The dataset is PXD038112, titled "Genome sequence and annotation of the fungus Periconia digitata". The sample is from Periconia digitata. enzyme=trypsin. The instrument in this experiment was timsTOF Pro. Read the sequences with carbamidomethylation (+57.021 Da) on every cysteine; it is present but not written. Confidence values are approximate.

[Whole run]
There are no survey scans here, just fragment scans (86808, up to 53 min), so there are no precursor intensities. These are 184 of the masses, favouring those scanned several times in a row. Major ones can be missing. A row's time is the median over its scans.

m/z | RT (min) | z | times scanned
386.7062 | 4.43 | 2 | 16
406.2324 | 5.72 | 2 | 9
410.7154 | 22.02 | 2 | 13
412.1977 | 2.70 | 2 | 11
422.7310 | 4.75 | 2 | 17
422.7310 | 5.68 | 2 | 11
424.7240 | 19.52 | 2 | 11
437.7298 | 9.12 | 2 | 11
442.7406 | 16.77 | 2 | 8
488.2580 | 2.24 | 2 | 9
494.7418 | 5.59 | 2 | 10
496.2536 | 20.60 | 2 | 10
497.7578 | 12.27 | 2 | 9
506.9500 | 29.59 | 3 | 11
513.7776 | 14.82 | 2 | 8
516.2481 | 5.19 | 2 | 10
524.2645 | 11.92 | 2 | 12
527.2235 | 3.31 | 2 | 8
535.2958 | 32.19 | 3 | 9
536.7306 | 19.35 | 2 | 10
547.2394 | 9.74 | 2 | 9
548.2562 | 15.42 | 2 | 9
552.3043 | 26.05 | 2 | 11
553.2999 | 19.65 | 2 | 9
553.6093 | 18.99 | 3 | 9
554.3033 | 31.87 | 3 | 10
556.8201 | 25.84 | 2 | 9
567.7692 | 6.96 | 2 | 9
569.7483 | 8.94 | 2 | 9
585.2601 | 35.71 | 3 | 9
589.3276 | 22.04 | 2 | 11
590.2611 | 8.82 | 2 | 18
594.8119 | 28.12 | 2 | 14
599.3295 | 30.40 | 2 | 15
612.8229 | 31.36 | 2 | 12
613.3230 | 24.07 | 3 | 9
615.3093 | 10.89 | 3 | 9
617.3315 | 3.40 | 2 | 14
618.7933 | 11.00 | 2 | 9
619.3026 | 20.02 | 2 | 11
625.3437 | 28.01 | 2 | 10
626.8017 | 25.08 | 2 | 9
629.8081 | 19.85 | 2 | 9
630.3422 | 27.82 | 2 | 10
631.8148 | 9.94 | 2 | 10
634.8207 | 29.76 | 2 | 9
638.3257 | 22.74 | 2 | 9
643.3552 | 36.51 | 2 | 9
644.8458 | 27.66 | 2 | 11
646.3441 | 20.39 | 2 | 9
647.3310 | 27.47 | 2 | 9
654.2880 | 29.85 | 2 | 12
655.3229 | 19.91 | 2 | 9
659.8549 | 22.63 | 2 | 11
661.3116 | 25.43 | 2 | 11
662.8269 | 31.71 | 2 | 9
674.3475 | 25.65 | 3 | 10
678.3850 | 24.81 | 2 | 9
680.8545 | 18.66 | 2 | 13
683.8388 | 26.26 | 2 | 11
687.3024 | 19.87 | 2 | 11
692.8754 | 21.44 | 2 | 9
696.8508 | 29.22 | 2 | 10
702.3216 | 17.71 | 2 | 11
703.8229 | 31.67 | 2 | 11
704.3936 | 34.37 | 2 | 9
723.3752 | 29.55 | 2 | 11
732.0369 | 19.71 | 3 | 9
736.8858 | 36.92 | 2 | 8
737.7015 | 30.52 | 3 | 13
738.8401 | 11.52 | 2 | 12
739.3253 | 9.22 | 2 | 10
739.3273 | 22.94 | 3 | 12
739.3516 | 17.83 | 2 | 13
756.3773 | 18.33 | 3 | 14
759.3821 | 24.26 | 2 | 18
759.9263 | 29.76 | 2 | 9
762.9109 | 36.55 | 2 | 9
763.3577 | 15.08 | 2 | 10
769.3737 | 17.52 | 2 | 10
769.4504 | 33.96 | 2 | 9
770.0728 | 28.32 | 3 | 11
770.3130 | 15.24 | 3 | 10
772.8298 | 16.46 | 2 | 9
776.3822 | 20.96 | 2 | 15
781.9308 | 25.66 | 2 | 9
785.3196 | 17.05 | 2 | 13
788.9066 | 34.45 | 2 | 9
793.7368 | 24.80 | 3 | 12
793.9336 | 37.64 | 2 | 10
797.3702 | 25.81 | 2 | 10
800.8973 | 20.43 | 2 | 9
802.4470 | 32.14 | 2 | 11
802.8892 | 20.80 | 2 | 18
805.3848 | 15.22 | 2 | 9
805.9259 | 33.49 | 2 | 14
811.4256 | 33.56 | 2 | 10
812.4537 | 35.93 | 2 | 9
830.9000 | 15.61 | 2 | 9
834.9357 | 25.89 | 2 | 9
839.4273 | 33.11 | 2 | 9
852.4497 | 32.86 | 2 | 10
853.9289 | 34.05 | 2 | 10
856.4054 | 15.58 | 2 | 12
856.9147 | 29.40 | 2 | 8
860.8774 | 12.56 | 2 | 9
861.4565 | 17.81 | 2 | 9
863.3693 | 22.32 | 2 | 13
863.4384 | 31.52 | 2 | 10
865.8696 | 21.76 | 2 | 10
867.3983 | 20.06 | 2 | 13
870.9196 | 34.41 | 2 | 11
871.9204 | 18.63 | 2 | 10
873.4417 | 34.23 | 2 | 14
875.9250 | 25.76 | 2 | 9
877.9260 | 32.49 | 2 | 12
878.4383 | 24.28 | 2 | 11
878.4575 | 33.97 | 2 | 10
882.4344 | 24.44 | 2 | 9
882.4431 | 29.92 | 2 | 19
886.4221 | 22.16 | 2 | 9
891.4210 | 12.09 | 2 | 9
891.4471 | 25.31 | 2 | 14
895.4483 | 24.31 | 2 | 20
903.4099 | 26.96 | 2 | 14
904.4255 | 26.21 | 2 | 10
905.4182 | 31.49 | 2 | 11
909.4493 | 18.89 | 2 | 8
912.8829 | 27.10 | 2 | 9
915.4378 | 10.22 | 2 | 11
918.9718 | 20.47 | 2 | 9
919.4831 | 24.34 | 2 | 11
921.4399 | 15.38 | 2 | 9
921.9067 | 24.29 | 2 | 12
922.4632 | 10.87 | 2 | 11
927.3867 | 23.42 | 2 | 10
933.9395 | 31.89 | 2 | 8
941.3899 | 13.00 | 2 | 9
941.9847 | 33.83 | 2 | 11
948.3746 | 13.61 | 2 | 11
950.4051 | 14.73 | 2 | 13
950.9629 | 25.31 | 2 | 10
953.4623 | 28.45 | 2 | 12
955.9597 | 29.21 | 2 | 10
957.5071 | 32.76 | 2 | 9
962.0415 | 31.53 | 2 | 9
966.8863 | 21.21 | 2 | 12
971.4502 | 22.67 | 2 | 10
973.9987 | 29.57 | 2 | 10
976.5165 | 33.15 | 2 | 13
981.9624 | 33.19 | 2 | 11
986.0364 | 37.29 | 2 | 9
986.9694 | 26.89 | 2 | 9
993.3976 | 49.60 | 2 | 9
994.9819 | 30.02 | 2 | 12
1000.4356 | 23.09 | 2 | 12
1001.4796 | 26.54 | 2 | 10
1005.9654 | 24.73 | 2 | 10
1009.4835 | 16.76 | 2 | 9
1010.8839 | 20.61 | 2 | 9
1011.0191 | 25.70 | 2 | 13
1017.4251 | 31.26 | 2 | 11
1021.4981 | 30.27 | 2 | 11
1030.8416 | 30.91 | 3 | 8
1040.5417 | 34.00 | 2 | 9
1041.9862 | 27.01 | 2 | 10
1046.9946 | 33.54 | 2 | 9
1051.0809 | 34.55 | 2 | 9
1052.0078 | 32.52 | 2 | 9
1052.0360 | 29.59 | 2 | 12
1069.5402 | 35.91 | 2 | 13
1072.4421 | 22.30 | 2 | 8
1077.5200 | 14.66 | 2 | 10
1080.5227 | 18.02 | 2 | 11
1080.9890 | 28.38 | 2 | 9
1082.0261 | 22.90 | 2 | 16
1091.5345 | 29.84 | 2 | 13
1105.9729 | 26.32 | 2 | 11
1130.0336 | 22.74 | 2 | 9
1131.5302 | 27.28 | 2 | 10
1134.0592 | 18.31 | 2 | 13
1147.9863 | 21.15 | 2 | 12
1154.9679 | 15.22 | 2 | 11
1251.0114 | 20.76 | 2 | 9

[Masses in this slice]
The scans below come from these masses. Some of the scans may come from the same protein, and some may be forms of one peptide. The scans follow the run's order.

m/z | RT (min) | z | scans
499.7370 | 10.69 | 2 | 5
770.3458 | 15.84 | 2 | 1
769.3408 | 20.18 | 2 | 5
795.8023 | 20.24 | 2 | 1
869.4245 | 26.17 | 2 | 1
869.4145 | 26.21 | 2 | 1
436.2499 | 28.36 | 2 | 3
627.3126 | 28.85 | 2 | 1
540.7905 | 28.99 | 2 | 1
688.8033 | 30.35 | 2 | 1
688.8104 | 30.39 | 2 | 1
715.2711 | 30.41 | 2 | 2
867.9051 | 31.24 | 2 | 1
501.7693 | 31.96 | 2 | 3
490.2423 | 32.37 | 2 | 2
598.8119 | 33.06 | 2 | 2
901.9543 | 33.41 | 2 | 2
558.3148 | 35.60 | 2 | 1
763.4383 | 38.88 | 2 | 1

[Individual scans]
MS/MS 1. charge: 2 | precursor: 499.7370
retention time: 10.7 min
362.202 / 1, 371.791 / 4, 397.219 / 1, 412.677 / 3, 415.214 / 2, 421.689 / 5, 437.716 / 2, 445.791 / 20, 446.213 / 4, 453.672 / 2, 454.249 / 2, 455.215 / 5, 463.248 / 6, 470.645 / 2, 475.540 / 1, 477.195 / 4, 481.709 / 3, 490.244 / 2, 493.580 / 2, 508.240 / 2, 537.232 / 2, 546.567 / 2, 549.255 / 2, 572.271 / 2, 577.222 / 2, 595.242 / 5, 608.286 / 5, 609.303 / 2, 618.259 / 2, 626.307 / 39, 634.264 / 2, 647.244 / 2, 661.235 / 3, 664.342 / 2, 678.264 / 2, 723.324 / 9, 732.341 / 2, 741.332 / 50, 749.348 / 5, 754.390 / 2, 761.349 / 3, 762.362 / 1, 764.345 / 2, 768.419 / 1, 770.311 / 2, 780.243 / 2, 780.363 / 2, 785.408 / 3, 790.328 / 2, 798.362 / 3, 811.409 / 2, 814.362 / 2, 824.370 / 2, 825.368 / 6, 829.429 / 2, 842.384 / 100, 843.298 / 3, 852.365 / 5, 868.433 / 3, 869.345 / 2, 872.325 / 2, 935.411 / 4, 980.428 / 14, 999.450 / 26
Assignment: GVTDYTNTK
Confidence in the match: 99%
Protein: GH16 domain-containing protein (PDIGIT_LOCUS7743, A0A9W4UG19)
Annotated peaks: 362.20 -> y3, 421.69 -> y7 2+, 446.21 -> y4-NH3, 463.25 -> y4, 626.31 -> y5, 723.32 -> y6-H2O, 741.33 -> y6, 824.37 -> y7-H2O, 825.37 -> y7-NH3, 842.38 -> y7, 852.37 -> b8

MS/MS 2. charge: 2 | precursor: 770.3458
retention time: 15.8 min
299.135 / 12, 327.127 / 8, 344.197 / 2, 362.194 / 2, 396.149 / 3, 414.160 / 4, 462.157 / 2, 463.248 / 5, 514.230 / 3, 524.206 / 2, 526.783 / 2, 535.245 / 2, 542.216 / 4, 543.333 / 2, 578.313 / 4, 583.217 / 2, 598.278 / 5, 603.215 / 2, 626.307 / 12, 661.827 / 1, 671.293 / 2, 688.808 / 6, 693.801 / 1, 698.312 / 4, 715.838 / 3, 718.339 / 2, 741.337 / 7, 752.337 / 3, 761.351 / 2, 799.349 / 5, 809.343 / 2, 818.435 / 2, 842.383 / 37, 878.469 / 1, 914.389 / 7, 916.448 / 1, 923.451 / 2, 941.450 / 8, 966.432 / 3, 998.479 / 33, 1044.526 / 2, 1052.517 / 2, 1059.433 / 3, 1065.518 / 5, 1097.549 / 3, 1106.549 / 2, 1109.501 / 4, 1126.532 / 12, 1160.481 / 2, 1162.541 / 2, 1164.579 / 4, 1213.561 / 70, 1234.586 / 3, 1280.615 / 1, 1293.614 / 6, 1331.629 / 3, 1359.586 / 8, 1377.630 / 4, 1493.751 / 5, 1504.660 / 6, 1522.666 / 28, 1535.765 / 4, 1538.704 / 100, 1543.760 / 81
Against scan 1, this peptide measures about 541.22 Da heavier. Shared peaks include scan 1's y3, y4, y5, y6 and y7.
Assignment: YYSQGVTDYTNTK
Confidence in the match: 99%
Protein: GH16 domain-containing protein (PDIGIT_LOCUS7743, A0A9W4UG19)
Annotated peaks: 299.14 -> a2, 327.13 -> b2, 344.20 -> y3-H2O, 362.19 -> y3, 396.15 -> b3-H2O, 414.16 -> b3, 463.25 -> y4, 514.23 -> a4, 524.21 -> b4-H2O, 542.22 -> b4, 598.28 -> y11-H2O 2+, 626.31 -> y5, 688.81 -> y12 2+, 698.31 -> b6, 741.34 -> y6, 761.35 -> parent-H2O 2+, 799.35 -> b7, 842.38 -> y7, 914.39 -> b8, 923.45 -> y8-H2O, 941.45 -> y8, 998.48 -> y9, 1059.43 -> b9-H2O, 1109.50 -> y10-NH3, 1126.53 -> y10, 1160.48 -> b10-H2O, 1213.56 -> y11, 1359.59 -> y12-NH3

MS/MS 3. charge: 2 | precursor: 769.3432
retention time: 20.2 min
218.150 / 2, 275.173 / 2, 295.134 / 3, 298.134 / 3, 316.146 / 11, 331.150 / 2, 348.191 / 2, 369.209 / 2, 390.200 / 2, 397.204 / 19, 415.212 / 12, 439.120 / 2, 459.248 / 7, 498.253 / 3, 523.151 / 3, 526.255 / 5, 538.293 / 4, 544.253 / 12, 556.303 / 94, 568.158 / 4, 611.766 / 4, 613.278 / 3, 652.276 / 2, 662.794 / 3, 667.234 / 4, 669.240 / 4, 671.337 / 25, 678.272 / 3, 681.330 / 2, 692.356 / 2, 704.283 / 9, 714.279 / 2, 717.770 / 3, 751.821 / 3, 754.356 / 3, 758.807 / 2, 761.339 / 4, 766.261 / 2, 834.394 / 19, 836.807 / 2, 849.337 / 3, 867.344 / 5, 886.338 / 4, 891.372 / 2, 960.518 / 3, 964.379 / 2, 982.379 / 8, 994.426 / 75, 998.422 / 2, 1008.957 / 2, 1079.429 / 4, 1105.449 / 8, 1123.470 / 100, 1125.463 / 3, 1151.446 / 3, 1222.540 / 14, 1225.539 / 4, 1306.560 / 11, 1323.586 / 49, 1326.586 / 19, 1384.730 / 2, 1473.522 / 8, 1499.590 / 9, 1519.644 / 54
Assignment: DVTVECYDPPSGAK
Confidence in the match: 99%
Protein: GH16 domain-containing protein (PDIGIT_LOCUS7743, A0A9W4UG19)
Annotated peaks: 218.15 -> y2, 275.17 -> y3, 298.13 -> b3-H2O, 316.15 -> b3, 397.20 -> b4-H2O, 415.21 -> b4, 459.25 -> y5, 526.26 -> b5-H2O, 538.29 -> y6-H2O, 544.25 -> b5, 556.30 -> y6, 611.77 -> y11 2+, 671.34 -> y7, 704.28 -> b6, 834.39 -> y8, 849.34 -> b7-H2O, 867.34 -> b7, 964.38 -> b8-H2O, 982.38 -> b8, 994.43 -> y9, 1079.43 -> b9, 1105.45 -> y10-H2O, 1123.47 -> y10, 1222.54 -> y11, 1306.56 -> y12-NH3, 1323.59 -> y12

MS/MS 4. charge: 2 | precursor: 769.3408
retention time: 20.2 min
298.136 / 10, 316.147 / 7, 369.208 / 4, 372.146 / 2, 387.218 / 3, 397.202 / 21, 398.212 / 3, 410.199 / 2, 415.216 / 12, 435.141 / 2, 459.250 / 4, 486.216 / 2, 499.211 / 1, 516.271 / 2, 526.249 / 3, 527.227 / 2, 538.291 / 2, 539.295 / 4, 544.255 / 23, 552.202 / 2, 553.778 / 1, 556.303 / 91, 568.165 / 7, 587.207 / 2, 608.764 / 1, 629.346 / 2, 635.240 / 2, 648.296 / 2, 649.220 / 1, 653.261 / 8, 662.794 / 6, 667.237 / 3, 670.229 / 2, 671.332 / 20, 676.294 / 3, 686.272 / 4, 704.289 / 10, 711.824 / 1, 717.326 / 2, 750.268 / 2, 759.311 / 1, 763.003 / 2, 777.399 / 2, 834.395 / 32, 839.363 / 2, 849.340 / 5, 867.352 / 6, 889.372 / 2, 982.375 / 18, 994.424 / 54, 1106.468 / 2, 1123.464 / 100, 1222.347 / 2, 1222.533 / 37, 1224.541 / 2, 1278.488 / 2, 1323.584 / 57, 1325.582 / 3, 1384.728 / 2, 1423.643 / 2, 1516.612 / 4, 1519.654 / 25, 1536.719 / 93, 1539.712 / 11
Same precursor as scan 3 and at about the same time. Recurring here: that scan's y5, y6, y7, y8, y9, y10, y11 and y12.
Assignment: DVTVECYDPPSGAK
Confidence in the match: 99%
Protein: GH16 domain-containing protein (PDIGIT_LOCUS7743, A0A9W4UG19)
Annotated peaks: 298.14 -> b3-H2O, 316.15 -> b3, 387.22 -> a4, 397.20 -> b4-H2O, 410.20 -> int PPSGA, 415.22 -> b4, 459.25 -> y5, 526.25 -> b5-H2O, 538.29 -> y6-H2O, 544.26 -> b5, 556.30 -> y6, 568.17 -> int ECYD, 671.33 -> y7, 676.29 -> a6, 686.27 -> b6-H2O, 704.29 -> b6, 711.82 -> y13 2+, 834.40 -> y8, 849.34 -> b7-H2O, 867.35 -> b7, 982.38 -> b8, 994.42 -> y9, 1123.46 -> y10, 1222.53 -> y11, 1323.58 -> y12

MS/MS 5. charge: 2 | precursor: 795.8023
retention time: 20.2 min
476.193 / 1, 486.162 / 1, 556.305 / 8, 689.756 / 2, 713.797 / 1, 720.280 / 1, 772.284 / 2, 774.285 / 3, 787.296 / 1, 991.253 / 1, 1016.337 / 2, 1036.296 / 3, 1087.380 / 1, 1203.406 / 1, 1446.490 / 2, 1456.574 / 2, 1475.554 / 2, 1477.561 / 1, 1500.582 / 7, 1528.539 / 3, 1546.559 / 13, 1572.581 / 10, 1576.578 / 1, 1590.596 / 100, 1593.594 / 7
Assignment: DVTVECYDPPSGAK with an iron(III) ion in place of three protons (+52.911 Da) (unlocalised)
Confidence in the match: 40%
Competing matches: other - 60%
Protein: GH16 domain-containing protein (PDIGIT_LOCUS7743, A0A9W4UG19), if the peptide is right
Annotated peaks: 556.31 -> y6, 787.30 -> parent-NH3 2+, 1475.55 -> y13, 1590.60 -> parent

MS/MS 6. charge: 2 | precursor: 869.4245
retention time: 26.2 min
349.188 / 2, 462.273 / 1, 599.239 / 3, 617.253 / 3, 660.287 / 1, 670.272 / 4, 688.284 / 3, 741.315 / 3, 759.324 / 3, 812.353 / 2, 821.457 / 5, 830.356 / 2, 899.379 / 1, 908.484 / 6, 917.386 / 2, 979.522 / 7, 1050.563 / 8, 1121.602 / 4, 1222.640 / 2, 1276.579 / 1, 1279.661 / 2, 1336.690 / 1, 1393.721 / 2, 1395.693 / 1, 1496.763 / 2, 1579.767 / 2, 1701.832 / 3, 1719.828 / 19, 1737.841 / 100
Assignment: GTGEGGGTAAASPYVIAMK
Confidence in the match: 99%
Protein: Amino acid permease/ SLC12A domain-containing protein (PDIGIT_LOCUS202, A0A9W4XNX1)
Annotated peaks: 349.19 -> y3, 462.27 -> y4, 599.24 -> b8-H2O, 617.25 -> b8, 660.29 -> a9, 670.27 -> b9-H2O, 688.28 -> b9, 741.32 -> b10-H2O, 759.32 -> b10, 812.35 -> b11-H2O, 821.46 -> y7, 830.36 -> b11, 899.38 -> b12-H2O, 908.48 -> y8, 917.39 -> b12, 979.52 -> y9, 1050.56 -> y10, 1121.60 -> y11, 1222.64 -> y12, 1276.58 -> b15, 1279.66 -> y13, 1336.69 -> y14, 1393.72 -> y15, 1579.77 -> y17, 1737.84 -> parent

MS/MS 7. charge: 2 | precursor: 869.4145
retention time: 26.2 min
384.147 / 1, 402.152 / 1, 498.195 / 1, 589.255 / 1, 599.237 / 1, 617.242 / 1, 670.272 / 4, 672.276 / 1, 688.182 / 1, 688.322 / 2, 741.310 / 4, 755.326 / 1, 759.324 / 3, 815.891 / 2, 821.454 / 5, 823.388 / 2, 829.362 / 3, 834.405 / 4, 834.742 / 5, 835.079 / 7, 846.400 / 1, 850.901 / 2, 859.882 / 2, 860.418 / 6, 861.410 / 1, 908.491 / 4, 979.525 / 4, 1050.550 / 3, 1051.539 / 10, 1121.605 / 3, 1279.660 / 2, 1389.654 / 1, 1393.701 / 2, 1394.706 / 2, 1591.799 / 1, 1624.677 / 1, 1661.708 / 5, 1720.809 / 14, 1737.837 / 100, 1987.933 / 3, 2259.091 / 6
Same precursor as scan 6 and at about the same time. The peaks in common include that scan's b10, y7, y8, y9, y10, y11, y13 and y15.
Assignment: GTGEGGGTAAASPYVIAMK
Confidence in the match: 90%
Protein: Amino acid permease/ SLC12A domain-containing protein (PDIGIT_LOCUS202, A0A9W4XNX1)
Annotated peaks: 384.15 -> b5-H2O, 402.15 -> b5, 498.20 -> b7-H2O, 589.26 -> a8, 599.24 -> b8-H2O, 617.24 -> b8, 670.27 -> b9-H2O, 741.31 -> b10-H2O, 759.32 -> b10, 821.45 -> y7, 860.42 -> parent-H2O 2+, 908.49 -> y8, 979.53 -> y9, 1050.55 -> y10, 1121.61 -> y11, 1279.66 -> y13, 1389.65 -> b16, 1393.70 -> y15, 1394.71 -> y15 iso1, 1737.84 -> parent

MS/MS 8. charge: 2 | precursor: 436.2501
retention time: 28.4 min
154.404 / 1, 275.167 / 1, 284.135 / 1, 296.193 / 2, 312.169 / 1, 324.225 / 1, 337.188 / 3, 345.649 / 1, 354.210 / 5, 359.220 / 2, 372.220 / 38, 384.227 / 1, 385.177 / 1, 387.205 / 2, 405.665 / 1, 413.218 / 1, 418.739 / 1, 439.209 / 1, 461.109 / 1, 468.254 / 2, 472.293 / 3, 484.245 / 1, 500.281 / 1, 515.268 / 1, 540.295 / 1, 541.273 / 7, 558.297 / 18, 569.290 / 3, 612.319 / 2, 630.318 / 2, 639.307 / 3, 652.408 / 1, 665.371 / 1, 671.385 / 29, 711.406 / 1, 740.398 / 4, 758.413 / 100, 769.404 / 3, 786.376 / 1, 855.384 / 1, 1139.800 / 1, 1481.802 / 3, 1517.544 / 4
Assignment: ISLWPAGK
Confidence in the match: 99%
Protein: GH16 domain-containing protein (PDIGIT_LOCUS7743, A0A9W4UG19)
Annotated peaks: 275.17 -> y3, 284.14 -> int WP, 296.19 -> b3-H2O, 354.21 -> y4-H2O, 372.22 -> y4, 468.25 -> int LWPA, 500.28 -> b4, 541.27 -> y5-NH3, 558.30 -> y5, 671.39 -> y6, 740.40 -> y7-H2O, 758.41 -> y7

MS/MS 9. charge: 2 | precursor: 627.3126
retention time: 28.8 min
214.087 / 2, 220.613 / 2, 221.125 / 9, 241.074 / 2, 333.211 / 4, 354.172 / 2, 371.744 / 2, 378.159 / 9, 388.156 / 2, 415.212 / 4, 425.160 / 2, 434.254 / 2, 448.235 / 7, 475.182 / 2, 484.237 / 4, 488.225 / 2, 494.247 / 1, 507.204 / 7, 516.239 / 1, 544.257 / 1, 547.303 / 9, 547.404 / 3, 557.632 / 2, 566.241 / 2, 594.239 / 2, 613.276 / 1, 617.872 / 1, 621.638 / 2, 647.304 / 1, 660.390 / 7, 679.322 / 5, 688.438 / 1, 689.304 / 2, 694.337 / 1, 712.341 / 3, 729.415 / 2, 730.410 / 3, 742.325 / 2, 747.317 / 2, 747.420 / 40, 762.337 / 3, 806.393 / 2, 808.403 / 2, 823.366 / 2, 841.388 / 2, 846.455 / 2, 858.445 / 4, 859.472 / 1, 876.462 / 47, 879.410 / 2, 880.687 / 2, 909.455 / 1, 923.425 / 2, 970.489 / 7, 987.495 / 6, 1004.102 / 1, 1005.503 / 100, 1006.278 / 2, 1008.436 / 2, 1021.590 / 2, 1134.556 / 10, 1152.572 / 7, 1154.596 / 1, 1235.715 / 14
Assignment: TFEESIVDSVK
Confidence in the match: 99%
Protein: NAD-dependent epimerase/dehydratase domain-containing protein (PDIGIT_LOCUS13538, A0A9W4USK6)
Annotated peaks: 221.13 -> a2, 333.21 -> y3, 378.16 -> b3, 448.24 -> y4, 494.25 -> y9-H2O 2+, 507.20 -> b4, 547.30 -> y5, 566.24 -> a5, 594.24 -> b5, 660.39 -> y6, 689.30 -> b6-H2O, 729.42 -> y7-H2O, 747.42 -> y7, 806.39 -> b7, 858.45 -> y8-H2O, 876.46 -> y8, 987.50 -> y9-H2O, 1005.50 -> y9, 1008.44 -> b9, 1134.56 -> y10-H2O, 1152.57 -> y10

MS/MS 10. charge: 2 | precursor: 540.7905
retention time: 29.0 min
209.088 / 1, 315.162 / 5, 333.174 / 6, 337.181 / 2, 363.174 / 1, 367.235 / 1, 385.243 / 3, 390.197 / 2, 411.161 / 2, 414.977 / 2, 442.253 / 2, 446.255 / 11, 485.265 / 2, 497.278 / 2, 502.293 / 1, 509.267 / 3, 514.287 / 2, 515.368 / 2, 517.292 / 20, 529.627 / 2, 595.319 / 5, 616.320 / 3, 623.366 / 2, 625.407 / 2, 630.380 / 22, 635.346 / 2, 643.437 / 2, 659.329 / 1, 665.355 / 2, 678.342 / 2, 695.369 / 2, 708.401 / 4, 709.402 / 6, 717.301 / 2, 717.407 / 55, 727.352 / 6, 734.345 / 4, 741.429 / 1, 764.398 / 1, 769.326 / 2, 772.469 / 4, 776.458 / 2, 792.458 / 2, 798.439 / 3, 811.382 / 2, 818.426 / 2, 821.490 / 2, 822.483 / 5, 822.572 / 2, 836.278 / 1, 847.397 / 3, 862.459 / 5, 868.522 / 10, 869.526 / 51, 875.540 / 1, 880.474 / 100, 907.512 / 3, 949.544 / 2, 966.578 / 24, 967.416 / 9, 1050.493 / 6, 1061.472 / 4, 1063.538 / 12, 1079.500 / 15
Assignment: SLYSLAIEGK
Confidence in the match: 99%
Protein: Amino acid permease/ SLC12A domain-containing protein (PDIGIT_LOCUS202, A0A9W4XNX1)
Annotated peaks: 315.16 -> y3-H2O, 333.17 -> y3, 385.24 -> int SLAI, 446.26 -> y4, 497.28 -> y9 2+, 517.29 -> y5, 630.38 -> y6, 635.35 -> b6, 717.41 -> y7, 862.46 -> y8-H2O, 880.47 -> y8

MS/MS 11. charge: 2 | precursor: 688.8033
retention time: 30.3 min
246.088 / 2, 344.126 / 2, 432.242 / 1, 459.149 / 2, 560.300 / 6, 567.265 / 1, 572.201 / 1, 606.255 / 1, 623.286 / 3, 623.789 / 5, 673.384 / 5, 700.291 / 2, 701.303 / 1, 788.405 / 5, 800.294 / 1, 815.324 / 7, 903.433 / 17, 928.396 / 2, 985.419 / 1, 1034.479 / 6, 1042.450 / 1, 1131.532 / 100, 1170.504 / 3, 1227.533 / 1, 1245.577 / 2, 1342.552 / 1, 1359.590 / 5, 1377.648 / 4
Assignment: MNPMDDIQDIGK
Confidence in the match: 99%
Protein: GH16 domain-containing protein (PDIGIT_LOCUS7743, A0A9W4UG19)
Annotated peaks: 246.09 -> b2, 344.13 -> int PMD, 432.24 -> y4, 459.15 -> int PMDD, 560.30 -> y5, 623.29 -> y11 2+, 673.38 -> y6, 700.29 -> int PMDDIQ, 788.41 -> y7, 800.29 -> b7-NH3, 903.43 -> y8, 1034.48 -> y9, 1131.53 -> y10, 1245.58 -> y11

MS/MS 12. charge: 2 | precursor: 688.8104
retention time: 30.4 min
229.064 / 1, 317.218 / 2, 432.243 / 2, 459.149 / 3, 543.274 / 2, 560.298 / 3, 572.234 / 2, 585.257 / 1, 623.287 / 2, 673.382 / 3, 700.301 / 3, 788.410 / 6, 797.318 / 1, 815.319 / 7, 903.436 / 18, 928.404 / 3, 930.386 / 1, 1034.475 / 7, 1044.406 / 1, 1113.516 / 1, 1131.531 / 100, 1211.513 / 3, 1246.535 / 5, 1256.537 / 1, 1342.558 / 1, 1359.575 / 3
Same precursor as scan 11 and at about the same time. The peaks in common include that scan's y4, y5, y6, y7, y8, y9, y10 and y11 2+.
Assignment: MNPMDDIQDIGK
Confidence in the match: 99%
Protein: GH16 domain-containing protein (PDIGIT_LOCUS7743, A0A9W4UG19)
Annotated peaks: 229.06 -> b2-NH3, 317.22 -> y3, 432.24 -> y4, 459.15 -> int PMDD, 543.27 -> y5-NH3, 560.30 -> y5, 572.23 -> int PMDDI, 623.29 -> y11 2+, 673.38 -> y6, 788.41 -> y7, 903.44 -> y8, 1034.48 -> y9, 1113.52 -> y10-H2O, 1131.53 -> y10

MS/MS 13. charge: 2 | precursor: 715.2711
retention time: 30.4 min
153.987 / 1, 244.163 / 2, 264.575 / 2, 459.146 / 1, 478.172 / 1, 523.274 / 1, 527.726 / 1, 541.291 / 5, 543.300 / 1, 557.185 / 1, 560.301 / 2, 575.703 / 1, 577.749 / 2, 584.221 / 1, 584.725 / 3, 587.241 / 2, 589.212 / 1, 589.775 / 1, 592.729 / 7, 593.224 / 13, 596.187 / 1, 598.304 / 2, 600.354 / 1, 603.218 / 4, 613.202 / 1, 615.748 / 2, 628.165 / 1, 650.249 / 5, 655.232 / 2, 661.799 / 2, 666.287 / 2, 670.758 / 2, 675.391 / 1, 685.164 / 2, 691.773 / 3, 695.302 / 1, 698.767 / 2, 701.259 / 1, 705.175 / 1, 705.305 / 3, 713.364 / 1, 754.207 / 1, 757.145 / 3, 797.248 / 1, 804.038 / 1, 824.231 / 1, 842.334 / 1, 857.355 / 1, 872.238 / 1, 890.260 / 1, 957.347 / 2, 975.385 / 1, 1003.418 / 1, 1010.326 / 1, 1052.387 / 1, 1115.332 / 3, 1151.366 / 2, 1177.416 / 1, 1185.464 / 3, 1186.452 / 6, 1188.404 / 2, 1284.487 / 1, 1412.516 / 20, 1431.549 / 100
Assignment: MNPMDDIQDIGK with an iron(III) ion in place of three protons (+52.911 Da) (unlocalised)
Confidence in the match: 30%
Competing matches: other - 70%
Protein: GH16 domain-containing protein (PDIGIT_LOCUS7743, A0A9W4UG19), if the peptide is right
Annotated peaks: 560.30 -> y5, 584.22 -> y10-NH3 2+, 589.21 -> b5, 592.73 -> y10 2+, 757.15 -> b6

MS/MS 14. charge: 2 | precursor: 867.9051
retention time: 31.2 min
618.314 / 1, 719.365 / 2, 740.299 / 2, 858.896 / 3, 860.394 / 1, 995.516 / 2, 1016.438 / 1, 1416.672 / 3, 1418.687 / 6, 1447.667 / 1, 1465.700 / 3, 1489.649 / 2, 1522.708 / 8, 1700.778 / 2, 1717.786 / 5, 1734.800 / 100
Assignment: DPGPMNQYLTTGDLGR
Confidence in the match: 90%
Protein: Amino acid permease/ SLC12A domain-containing protein (PDIGIT_LOCUS202, A0A9W4XNX1)
Annotated peaks: 618.31 -> y6, 719.37 -> y7, 740.30 -> b7, 858.90 -> parent-H2O 2+, 995.52 -> y9, 1016.44 -> b9, 1447.67 -> y13-H2O, 1465.70 -> y13, 1522.71 -> y14, 1734.80 -> parent

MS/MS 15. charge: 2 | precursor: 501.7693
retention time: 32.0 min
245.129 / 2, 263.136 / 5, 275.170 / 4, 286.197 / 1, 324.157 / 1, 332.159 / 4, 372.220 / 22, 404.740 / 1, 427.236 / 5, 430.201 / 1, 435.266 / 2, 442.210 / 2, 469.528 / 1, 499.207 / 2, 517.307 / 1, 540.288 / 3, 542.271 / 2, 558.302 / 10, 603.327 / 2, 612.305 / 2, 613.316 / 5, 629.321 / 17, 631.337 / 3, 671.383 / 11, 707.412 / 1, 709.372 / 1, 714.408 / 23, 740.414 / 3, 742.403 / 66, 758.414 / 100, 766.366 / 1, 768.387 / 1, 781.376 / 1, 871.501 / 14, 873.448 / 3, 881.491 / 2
Against scan 8, this peptide measures about 131.04 Da heavier. The peaks in common include scan 8's y3, y4, y5, y6 and y7.
Assignment: MISLWPAGK
Confidence in the match: 99%
Protein: GH16 domain-containing protein (PDIGIT_LOCUS7743, A0A9W4UG19)
Annotated peaks: 245.13 -> b2, 275.17 -> y3, 332.16 -> b3, 372.22 -> y4, 427.24 -> b4-H2O, 558.30 -> y5, 603.33 -> a5, 613.32 -> b5-H2O, 631.34 -> b5, 671.38 -> y6, 740.41 -> y7-H2O, 758.41 -> y7, 871.50 -> y8

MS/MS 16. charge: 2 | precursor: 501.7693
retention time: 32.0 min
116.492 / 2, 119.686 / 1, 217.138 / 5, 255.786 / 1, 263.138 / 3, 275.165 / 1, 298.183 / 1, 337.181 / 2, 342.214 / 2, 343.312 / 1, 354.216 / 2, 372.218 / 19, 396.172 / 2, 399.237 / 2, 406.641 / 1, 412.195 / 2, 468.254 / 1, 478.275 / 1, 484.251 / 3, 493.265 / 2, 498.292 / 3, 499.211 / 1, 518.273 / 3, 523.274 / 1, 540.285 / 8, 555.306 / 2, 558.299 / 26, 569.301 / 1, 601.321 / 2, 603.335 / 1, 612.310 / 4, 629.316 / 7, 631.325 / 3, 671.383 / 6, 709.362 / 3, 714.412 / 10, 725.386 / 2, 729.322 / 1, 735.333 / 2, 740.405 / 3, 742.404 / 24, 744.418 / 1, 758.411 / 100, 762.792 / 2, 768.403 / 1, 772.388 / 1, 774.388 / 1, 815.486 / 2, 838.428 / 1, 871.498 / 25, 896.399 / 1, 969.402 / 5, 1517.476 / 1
Same precursor as scan 15 and at about the same time. Recurring here: that scan's b5, y3, y4, y5, y6, y7 and y8.
Assignment: MISLWPAGK
Confidence in the match: 99%
Protein: GH16 domain-containing protein (PDIGIT_LOCUS7743, A0A9W4UG19)
Annotated peaks: 217.14 -> a2, 275.17 -> y3, 372.22 -> y4, 412.20 -> int WPAG, 468.25 -> int LWPA, 484.25 -> int SLWP, 493.27 -> parent-NH3 2+, 558.30 -> y5, 631.33 -> b5, 671.38 -> y6, 740.41 -> y7-H2O, 758.41 -> y7, 838.43 -> b8-H2O, 871.50 -> y8

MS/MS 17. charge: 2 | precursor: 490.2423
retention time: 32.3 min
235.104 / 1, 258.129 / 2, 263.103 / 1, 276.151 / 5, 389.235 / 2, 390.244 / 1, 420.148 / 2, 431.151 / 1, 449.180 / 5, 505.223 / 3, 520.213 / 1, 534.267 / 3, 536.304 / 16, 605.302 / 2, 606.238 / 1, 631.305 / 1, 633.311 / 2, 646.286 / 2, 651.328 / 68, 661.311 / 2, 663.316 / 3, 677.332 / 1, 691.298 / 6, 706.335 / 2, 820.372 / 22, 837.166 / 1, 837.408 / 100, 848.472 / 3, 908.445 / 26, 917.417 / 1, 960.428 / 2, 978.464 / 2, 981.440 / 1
Assignment: AAWDFLEK
Confidence in the match: 99%
Protein: NAD-dependent epimerase/dehydratase domain-containing protein (PDIGIT_LOCUS13538, A0A9W4USK6)
Annotated peaks: 276.15 -> y2, 389.24 -> y3, 449.18 -> int WDF, 505.22 -> int DFLE, 520.21 -> int AWDF, 536.30 -> y4, 633.31 -> y5-H2O, 651.33 -> y5, 820.37 -> y6-NH3, 837.41 -> y6, 908.45 -> y7

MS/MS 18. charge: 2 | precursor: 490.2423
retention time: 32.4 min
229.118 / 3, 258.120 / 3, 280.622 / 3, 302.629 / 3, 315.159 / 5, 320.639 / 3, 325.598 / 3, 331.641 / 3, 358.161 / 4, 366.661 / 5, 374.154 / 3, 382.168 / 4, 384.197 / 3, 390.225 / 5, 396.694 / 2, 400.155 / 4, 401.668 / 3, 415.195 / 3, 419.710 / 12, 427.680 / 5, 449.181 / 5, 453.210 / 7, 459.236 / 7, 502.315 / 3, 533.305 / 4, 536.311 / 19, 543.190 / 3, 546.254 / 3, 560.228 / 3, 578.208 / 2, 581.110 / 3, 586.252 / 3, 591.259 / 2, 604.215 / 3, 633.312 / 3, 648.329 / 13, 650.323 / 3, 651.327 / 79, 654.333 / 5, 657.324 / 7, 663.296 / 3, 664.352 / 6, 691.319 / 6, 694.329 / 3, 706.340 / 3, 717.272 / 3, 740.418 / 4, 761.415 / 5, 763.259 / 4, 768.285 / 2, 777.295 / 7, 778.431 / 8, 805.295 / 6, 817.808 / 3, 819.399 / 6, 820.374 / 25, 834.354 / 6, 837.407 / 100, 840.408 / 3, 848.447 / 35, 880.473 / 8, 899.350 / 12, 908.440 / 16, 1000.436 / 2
The same precursor as scan 17 and at about the same time. Recurring here: scan 17's y4, y5, y6 and y7.
Assignment: AAWDFLEK
Confidence in the match: 99%
Protein: NAD-dependent epimerase/dehydratase domain-containing protein (PDIGIT_LOCUS13538, A0A9W4USK6)
Annotated peaks: 258.12 -> int AW, 449.18 -> int WDF, 536.31 -> y4, 591.26 -> b5, 633.31 -> y5-H2O, 651.33 -> y5, 819.40 -> y6-H2O, 820.37 -> y6-NH3, 837.41 -> y6, 908.44 -> y7

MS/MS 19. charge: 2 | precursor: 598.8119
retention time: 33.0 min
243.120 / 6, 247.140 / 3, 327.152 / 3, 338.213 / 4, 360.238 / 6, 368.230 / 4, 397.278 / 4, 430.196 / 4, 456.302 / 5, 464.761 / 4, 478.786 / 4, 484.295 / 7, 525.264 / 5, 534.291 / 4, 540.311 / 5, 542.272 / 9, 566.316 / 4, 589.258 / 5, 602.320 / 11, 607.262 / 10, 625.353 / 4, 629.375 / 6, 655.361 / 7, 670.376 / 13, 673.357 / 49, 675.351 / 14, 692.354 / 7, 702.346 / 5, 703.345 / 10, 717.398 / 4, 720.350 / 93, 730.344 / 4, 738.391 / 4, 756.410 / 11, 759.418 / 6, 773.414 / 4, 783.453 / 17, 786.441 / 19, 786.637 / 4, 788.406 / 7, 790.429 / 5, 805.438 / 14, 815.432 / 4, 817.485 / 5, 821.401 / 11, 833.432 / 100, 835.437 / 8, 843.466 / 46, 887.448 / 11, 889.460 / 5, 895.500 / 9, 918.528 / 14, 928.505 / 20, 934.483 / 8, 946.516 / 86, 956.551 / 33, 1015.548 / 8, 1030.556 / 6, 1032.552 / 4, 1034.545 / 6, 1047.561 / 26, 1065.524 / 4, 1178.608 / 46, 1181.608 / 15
Assignment: YKEEGLLLTM
Confidence in the match: 98%
Protein: GH16 domain-containing protein (PDIGIT_LOCUS7743, A0A9W4UG19)
Annotated peaks: 397.28 -> int GLLL, 464.76 -> b8-H2O 2+, 589.26 -> b5-H2O, 607.26 -> b5, 692.35 -> a6, 720.35 -> b6, 805.44 -> a7, 833.43 -> b7, 887.45 -> y8-H2O, 928.51 -> b8-H2O, 946.52 -> b8, 1015.55 -> y9-H2O, 1047.56 -> b9

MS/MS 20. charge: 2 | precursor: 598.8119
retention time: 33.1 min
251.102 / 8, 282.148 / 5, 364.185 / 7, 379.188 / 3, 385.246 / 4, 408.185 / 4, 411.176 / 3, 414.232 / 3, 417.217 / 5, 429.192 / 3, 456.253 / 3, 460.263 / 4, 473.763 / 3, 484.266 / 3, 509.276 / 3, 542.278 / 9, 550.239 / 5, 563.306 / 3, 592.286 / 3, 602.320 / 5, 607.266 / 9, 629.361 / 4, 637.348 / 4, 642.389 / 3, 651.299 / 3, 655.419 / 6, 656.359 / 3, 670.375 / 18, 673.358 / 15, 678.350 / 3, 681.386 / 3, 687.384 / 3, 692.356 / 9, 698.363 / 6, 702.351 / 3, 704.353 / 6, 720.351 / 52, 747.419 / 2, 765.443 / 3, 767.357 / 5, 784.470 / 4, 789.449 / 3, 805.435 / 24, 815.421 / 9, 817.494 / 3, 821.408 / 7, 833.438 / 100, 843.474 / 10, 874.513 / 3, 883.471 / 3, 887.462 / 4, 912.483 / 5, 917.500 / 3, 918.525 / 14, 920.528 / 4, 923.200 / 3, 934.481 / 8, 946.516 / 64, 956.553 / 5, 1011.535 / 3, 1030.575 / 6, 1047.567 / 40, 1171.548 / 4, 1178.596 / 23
Same precursor as scan 19 and at about the same time. The peaks in common include that scan's b5, b6, b7, b8 and b9.
Assignment: YKEEGLLLTM
Confidence in the match: 99%
Protein: GH16 domain-containing protein (PDIGIT_LOCUS7743, A0A9W4UG19)
Annotated peaks: 251.10 -> y2, 364.19 -> y3, 417.22 -> b7 2+, 429.19 -> int EEGL, 473.76 -> b8 2+, 550.24 -> b4, 607.27 -> b5, 629.36 -> y6-H2O, 692.36 -> a6, 702.35 -> b6-H2O, 720.35 -> b6, 805.44 -> a7, 815.42 -> b7-H2O, 833.44 -> b7, 887.46 -> y8-H2O, 918.53 -> a8, 946.52 -> b8, 1047.57 -> b9

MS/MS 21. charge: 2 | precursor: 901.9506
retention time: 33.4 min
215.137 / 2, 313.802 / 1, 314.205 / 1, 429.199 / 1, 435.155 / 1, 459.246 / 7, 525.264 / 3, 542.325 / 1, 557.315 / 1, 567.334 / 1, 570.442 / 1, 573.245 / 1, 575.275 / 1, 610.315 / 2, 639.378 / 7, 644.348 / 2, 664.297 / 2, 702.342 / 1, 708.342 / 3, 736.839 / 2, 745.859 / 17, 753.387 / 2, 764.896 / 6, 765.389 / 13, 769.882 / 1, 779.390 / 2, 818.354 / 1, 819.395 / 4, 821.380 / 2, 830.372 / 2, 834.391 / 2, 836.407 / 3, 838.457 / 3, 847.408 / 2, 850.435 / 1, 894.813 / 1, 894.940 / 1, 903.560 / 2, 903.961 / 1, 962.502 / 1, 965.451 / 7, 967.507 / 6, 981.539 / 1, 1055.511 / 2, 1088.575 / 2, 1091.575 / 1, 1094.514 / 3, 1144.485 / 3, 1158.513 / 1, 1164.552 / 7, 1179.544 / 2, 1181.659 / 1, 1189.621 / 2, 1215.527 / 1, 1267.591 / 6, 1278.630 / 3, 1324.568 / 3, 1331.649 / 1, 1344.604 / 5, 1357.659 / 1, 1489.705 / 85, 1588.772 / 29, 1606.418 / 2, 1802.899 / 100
Assignment: TIVPDIAQEGAFDEAVK
Confidence in the match: 85%
Competing matches: other - 15%
Protein: NAD-dependent epimerase/dehydratase domain-containing protein (PDIGIT_LOCUS13538, A0A9W4USK6)
Annotated peaks: 215.14 -> b2, 314.21 -> b3, 525.26 -> int PDIAQ, 708.34 -> y6, 736.84 -> y14-NH3 2+, 779.39 -> y7, 819.40 -> y8-NH3, 836.41 -> y8, 838.46 -> b8, 965.45 -> y9, 967.51 -> b9, 1164.55 -> y11, 1357.66 -> b13, 1489.71 -> y14, 1588.77 -> y15, 1802.90 -> parent

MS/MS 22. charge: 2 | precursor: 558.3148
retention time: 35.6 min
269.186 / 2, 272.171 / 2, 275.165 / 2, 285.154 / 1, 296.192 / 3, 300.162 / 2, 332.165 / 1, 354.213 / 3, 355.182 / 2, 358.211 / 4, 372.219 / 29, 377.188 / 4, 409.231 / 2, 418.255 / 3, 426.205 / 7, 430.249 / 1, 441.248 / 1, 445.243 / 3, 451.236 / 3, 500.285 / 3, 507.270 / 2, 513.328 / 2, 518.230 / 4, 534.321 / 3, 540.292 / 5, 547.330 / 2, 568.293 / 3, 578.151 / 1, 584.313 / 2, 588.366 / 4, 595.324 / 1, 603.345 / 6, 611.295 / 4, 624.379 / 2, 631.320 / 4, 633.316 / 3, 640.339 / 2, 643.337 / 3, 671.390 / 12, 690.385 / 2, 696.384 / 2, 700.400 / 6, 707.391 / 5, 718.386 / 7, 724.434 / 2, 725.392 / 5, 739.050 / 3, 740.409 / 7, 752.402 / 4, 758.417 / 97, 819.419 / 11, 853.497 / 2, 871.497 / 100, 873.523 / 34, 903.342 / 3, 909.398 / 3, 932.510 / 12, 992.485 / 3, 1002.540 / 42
Compared with scan 15, this peptide measures about 113.09 Da heavier. The peaks in common include that scan's y3, y4, y6, y7 and y8. Shifted by that mass: that scan's b2 to 358.21 (b3 here), b3 to 445.24 (b4 here).
Assignment: IMISLWPAGK
Confidence in the match: 99%
Protein: GH16 domain-containing protein (PDIGIT_LOCUS7743, A0A9W4UG19)
Annotated peaks: 275.17 -> y3, 354.21 -> y4-H2O, 358.21 -> b3, 372.22 -> y4, 445.24 -> b4, 500.29 -> int ISLW, 671.39 -> y6, 740.41 -> y7-H2O, 758.42 -> y7, 853.50 -> y8-H2O, 871.50 -> y8, 1002.54 -> y9

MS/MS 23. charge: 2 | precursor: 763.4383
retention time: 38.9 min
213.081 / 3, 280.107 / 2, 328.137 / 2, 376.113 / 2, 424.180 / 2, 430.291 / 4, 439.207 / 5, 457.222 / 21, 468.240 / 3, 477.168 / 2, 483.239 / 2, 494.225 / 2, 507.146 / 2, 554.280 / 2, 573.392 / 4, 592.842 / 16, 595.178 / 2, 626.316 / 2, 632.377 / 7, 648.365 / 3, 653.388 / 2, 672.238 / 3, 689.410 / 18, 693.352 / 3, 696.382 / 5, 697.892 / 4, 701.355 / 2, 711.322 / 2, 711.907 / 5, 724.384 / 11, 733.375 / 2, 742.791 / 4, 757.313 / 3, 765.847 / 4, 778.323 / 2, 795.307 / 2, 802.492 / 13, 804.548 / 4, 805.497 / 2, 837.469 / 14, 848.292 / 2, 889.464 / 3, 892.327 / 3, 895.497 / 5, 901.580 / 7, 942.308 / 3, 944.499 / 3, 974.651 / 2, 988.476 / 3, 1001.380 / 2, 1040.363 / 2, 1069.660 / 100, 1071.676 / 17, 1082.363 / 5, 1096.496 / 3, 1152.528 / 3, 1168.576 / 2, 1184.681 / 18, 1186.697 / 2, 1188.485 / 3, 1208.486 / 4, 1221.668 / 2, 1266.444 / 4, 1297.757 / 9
Assignment: DLLDPAVIGTTGILK
Confidence in the match: 99%
Protein: NAD-dependent epimerase/dehydratase domain-containing protein (PDIGIT_LOCUS13538, A0A9W4USK6)
Annotated peaks: 457.22 -> b4, 554.28 -> b5, 592.84 -> y12 2+, 689.41 -> y7, 724.38 -> b7, 802.49 -> y8, 837.47 -> b8, 901.58 -> y9, 1069.66 -> y11, 1184.68 -> y12, 1297.76 -> y13

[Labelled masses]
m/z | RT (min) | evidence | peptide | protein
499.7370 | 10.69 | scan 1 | GVTDYTNTK | GH16 domain-containing protein (A0A9W4UG19)
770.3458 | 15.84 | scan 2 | YYSQGVTDYTNTK | GH16 domain-containing protein (A0A9W4UG19)
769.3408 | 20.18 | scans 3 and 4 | DVTVECYDPPSGAK | GH16 domain-containing protein (A0A9W4UG19)
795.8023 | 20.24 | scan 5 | DVTVECYDPPSGAK + an iron(III) ion in place of three protons (+52.911 Da) (site open) (only a guess) | GH16 domain-containing protein (A0A9W4UG19), if the peptide is right
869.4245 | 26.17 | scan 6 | GTGEGGGTAAASPYVIAMK | Amino acid permease/ SLC12A domain-containing protein (A0A9W4XNX1)
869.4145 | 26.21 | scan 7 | GTGEGGGTAAASPYVIAMK | Amino acid permease/ SLC12A domain-containing protein (A0A9W4XNX1)
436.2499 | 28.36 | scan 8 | ISLWPAGK | GH16 domain-containing protein (A0A9W4UG19)
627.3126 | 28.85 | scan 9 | TFEESIVDSVK | NAD-dependent epimerase/dehydratase domain-containing protein (A0A9W4USK6)
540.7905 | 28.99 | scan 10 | SLYSLAIEGK | Amino acid permease/ SLC12A domain-containing protein (A0A9W4XNX1)
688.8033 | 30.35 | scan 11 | MNPMDDIQDIGK | GH16 domain-containing protein (A0A9W4UG19)
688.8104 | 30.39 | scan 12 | MNPMDDIQDIGK | GH16 domain-containing protein (A0A9W4UG19)
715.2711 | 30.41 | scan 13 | MNPMDDIQDIGK, carrying an iron(III) ion in place of three protons (+52.911 Da) at an undetermined site (only a guess) | GH16 domain-containing protein (A0A9W4UG19), if the peptide is right
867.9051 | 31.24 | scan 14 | DPGPMNQYLTTGDLGR | Amino acid permease/ SLC12A domain-containing protein (A0A9W4XNX1)
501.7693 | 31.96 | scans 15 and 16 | MISLWPAGK | GH16 domain-containing protein (A0A9W4UG19)
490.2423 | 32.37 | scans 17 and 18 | AAWDFLEK | NAD-dependent epimerase/dehydratase domain-containing protein (A0A9W4USK6)
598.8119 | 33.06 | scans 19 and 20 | YKEEGLLLTM | GH16 domain-containing protein (A0A9W4UG19)
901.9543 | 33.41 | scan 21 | TIVPDIAQEGAFDEAVK | NAD-dependent epimerase/dehydratase domain-containing protein (A0A9W4USK6)
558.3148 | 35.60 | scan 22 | IMISLWPAGK | GH16 domain-containing protein (A0A9W4UG19)
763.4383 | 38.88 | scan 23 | DLLDPAVIGTTGILK | NAD-dependent epimerase/dehydratase domain-containing protein (A0A9W4USK6)

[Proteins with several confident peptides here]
- Scans 1, 2, 3, 4, 8, 11, 12, 15, 16, 19, 20 and 22: 8 peptides of GH16 domain-containing protein (PDIGIT_LOCUS7743, A0A9W4UG19). These scans cover residues 81-92, 111-120, 182-194, 251-260 and 293-306 of its 450 residues. Scans 5 and 13 may belong here too.
- Scans 6, 7, 10 and 14: 3 peptides of Amino acid permease/ SLC12A domain-containing protein (PDIGIT_LOCUS202, A0A9W4XNX1). These scans cover residues 219-234, 309-327 and 360-369 of its 563 residues.
- Scans 9, 17, 18, 21 and 23: 4 peptides of NAD-dependent epimerase/dehydratase domain-containing protein (PDIGIT_LOCUS13538, A0A9W4USK6). These scans cover residues 57-73, 98-112, 177-184 and 328-338 of its 345 residues.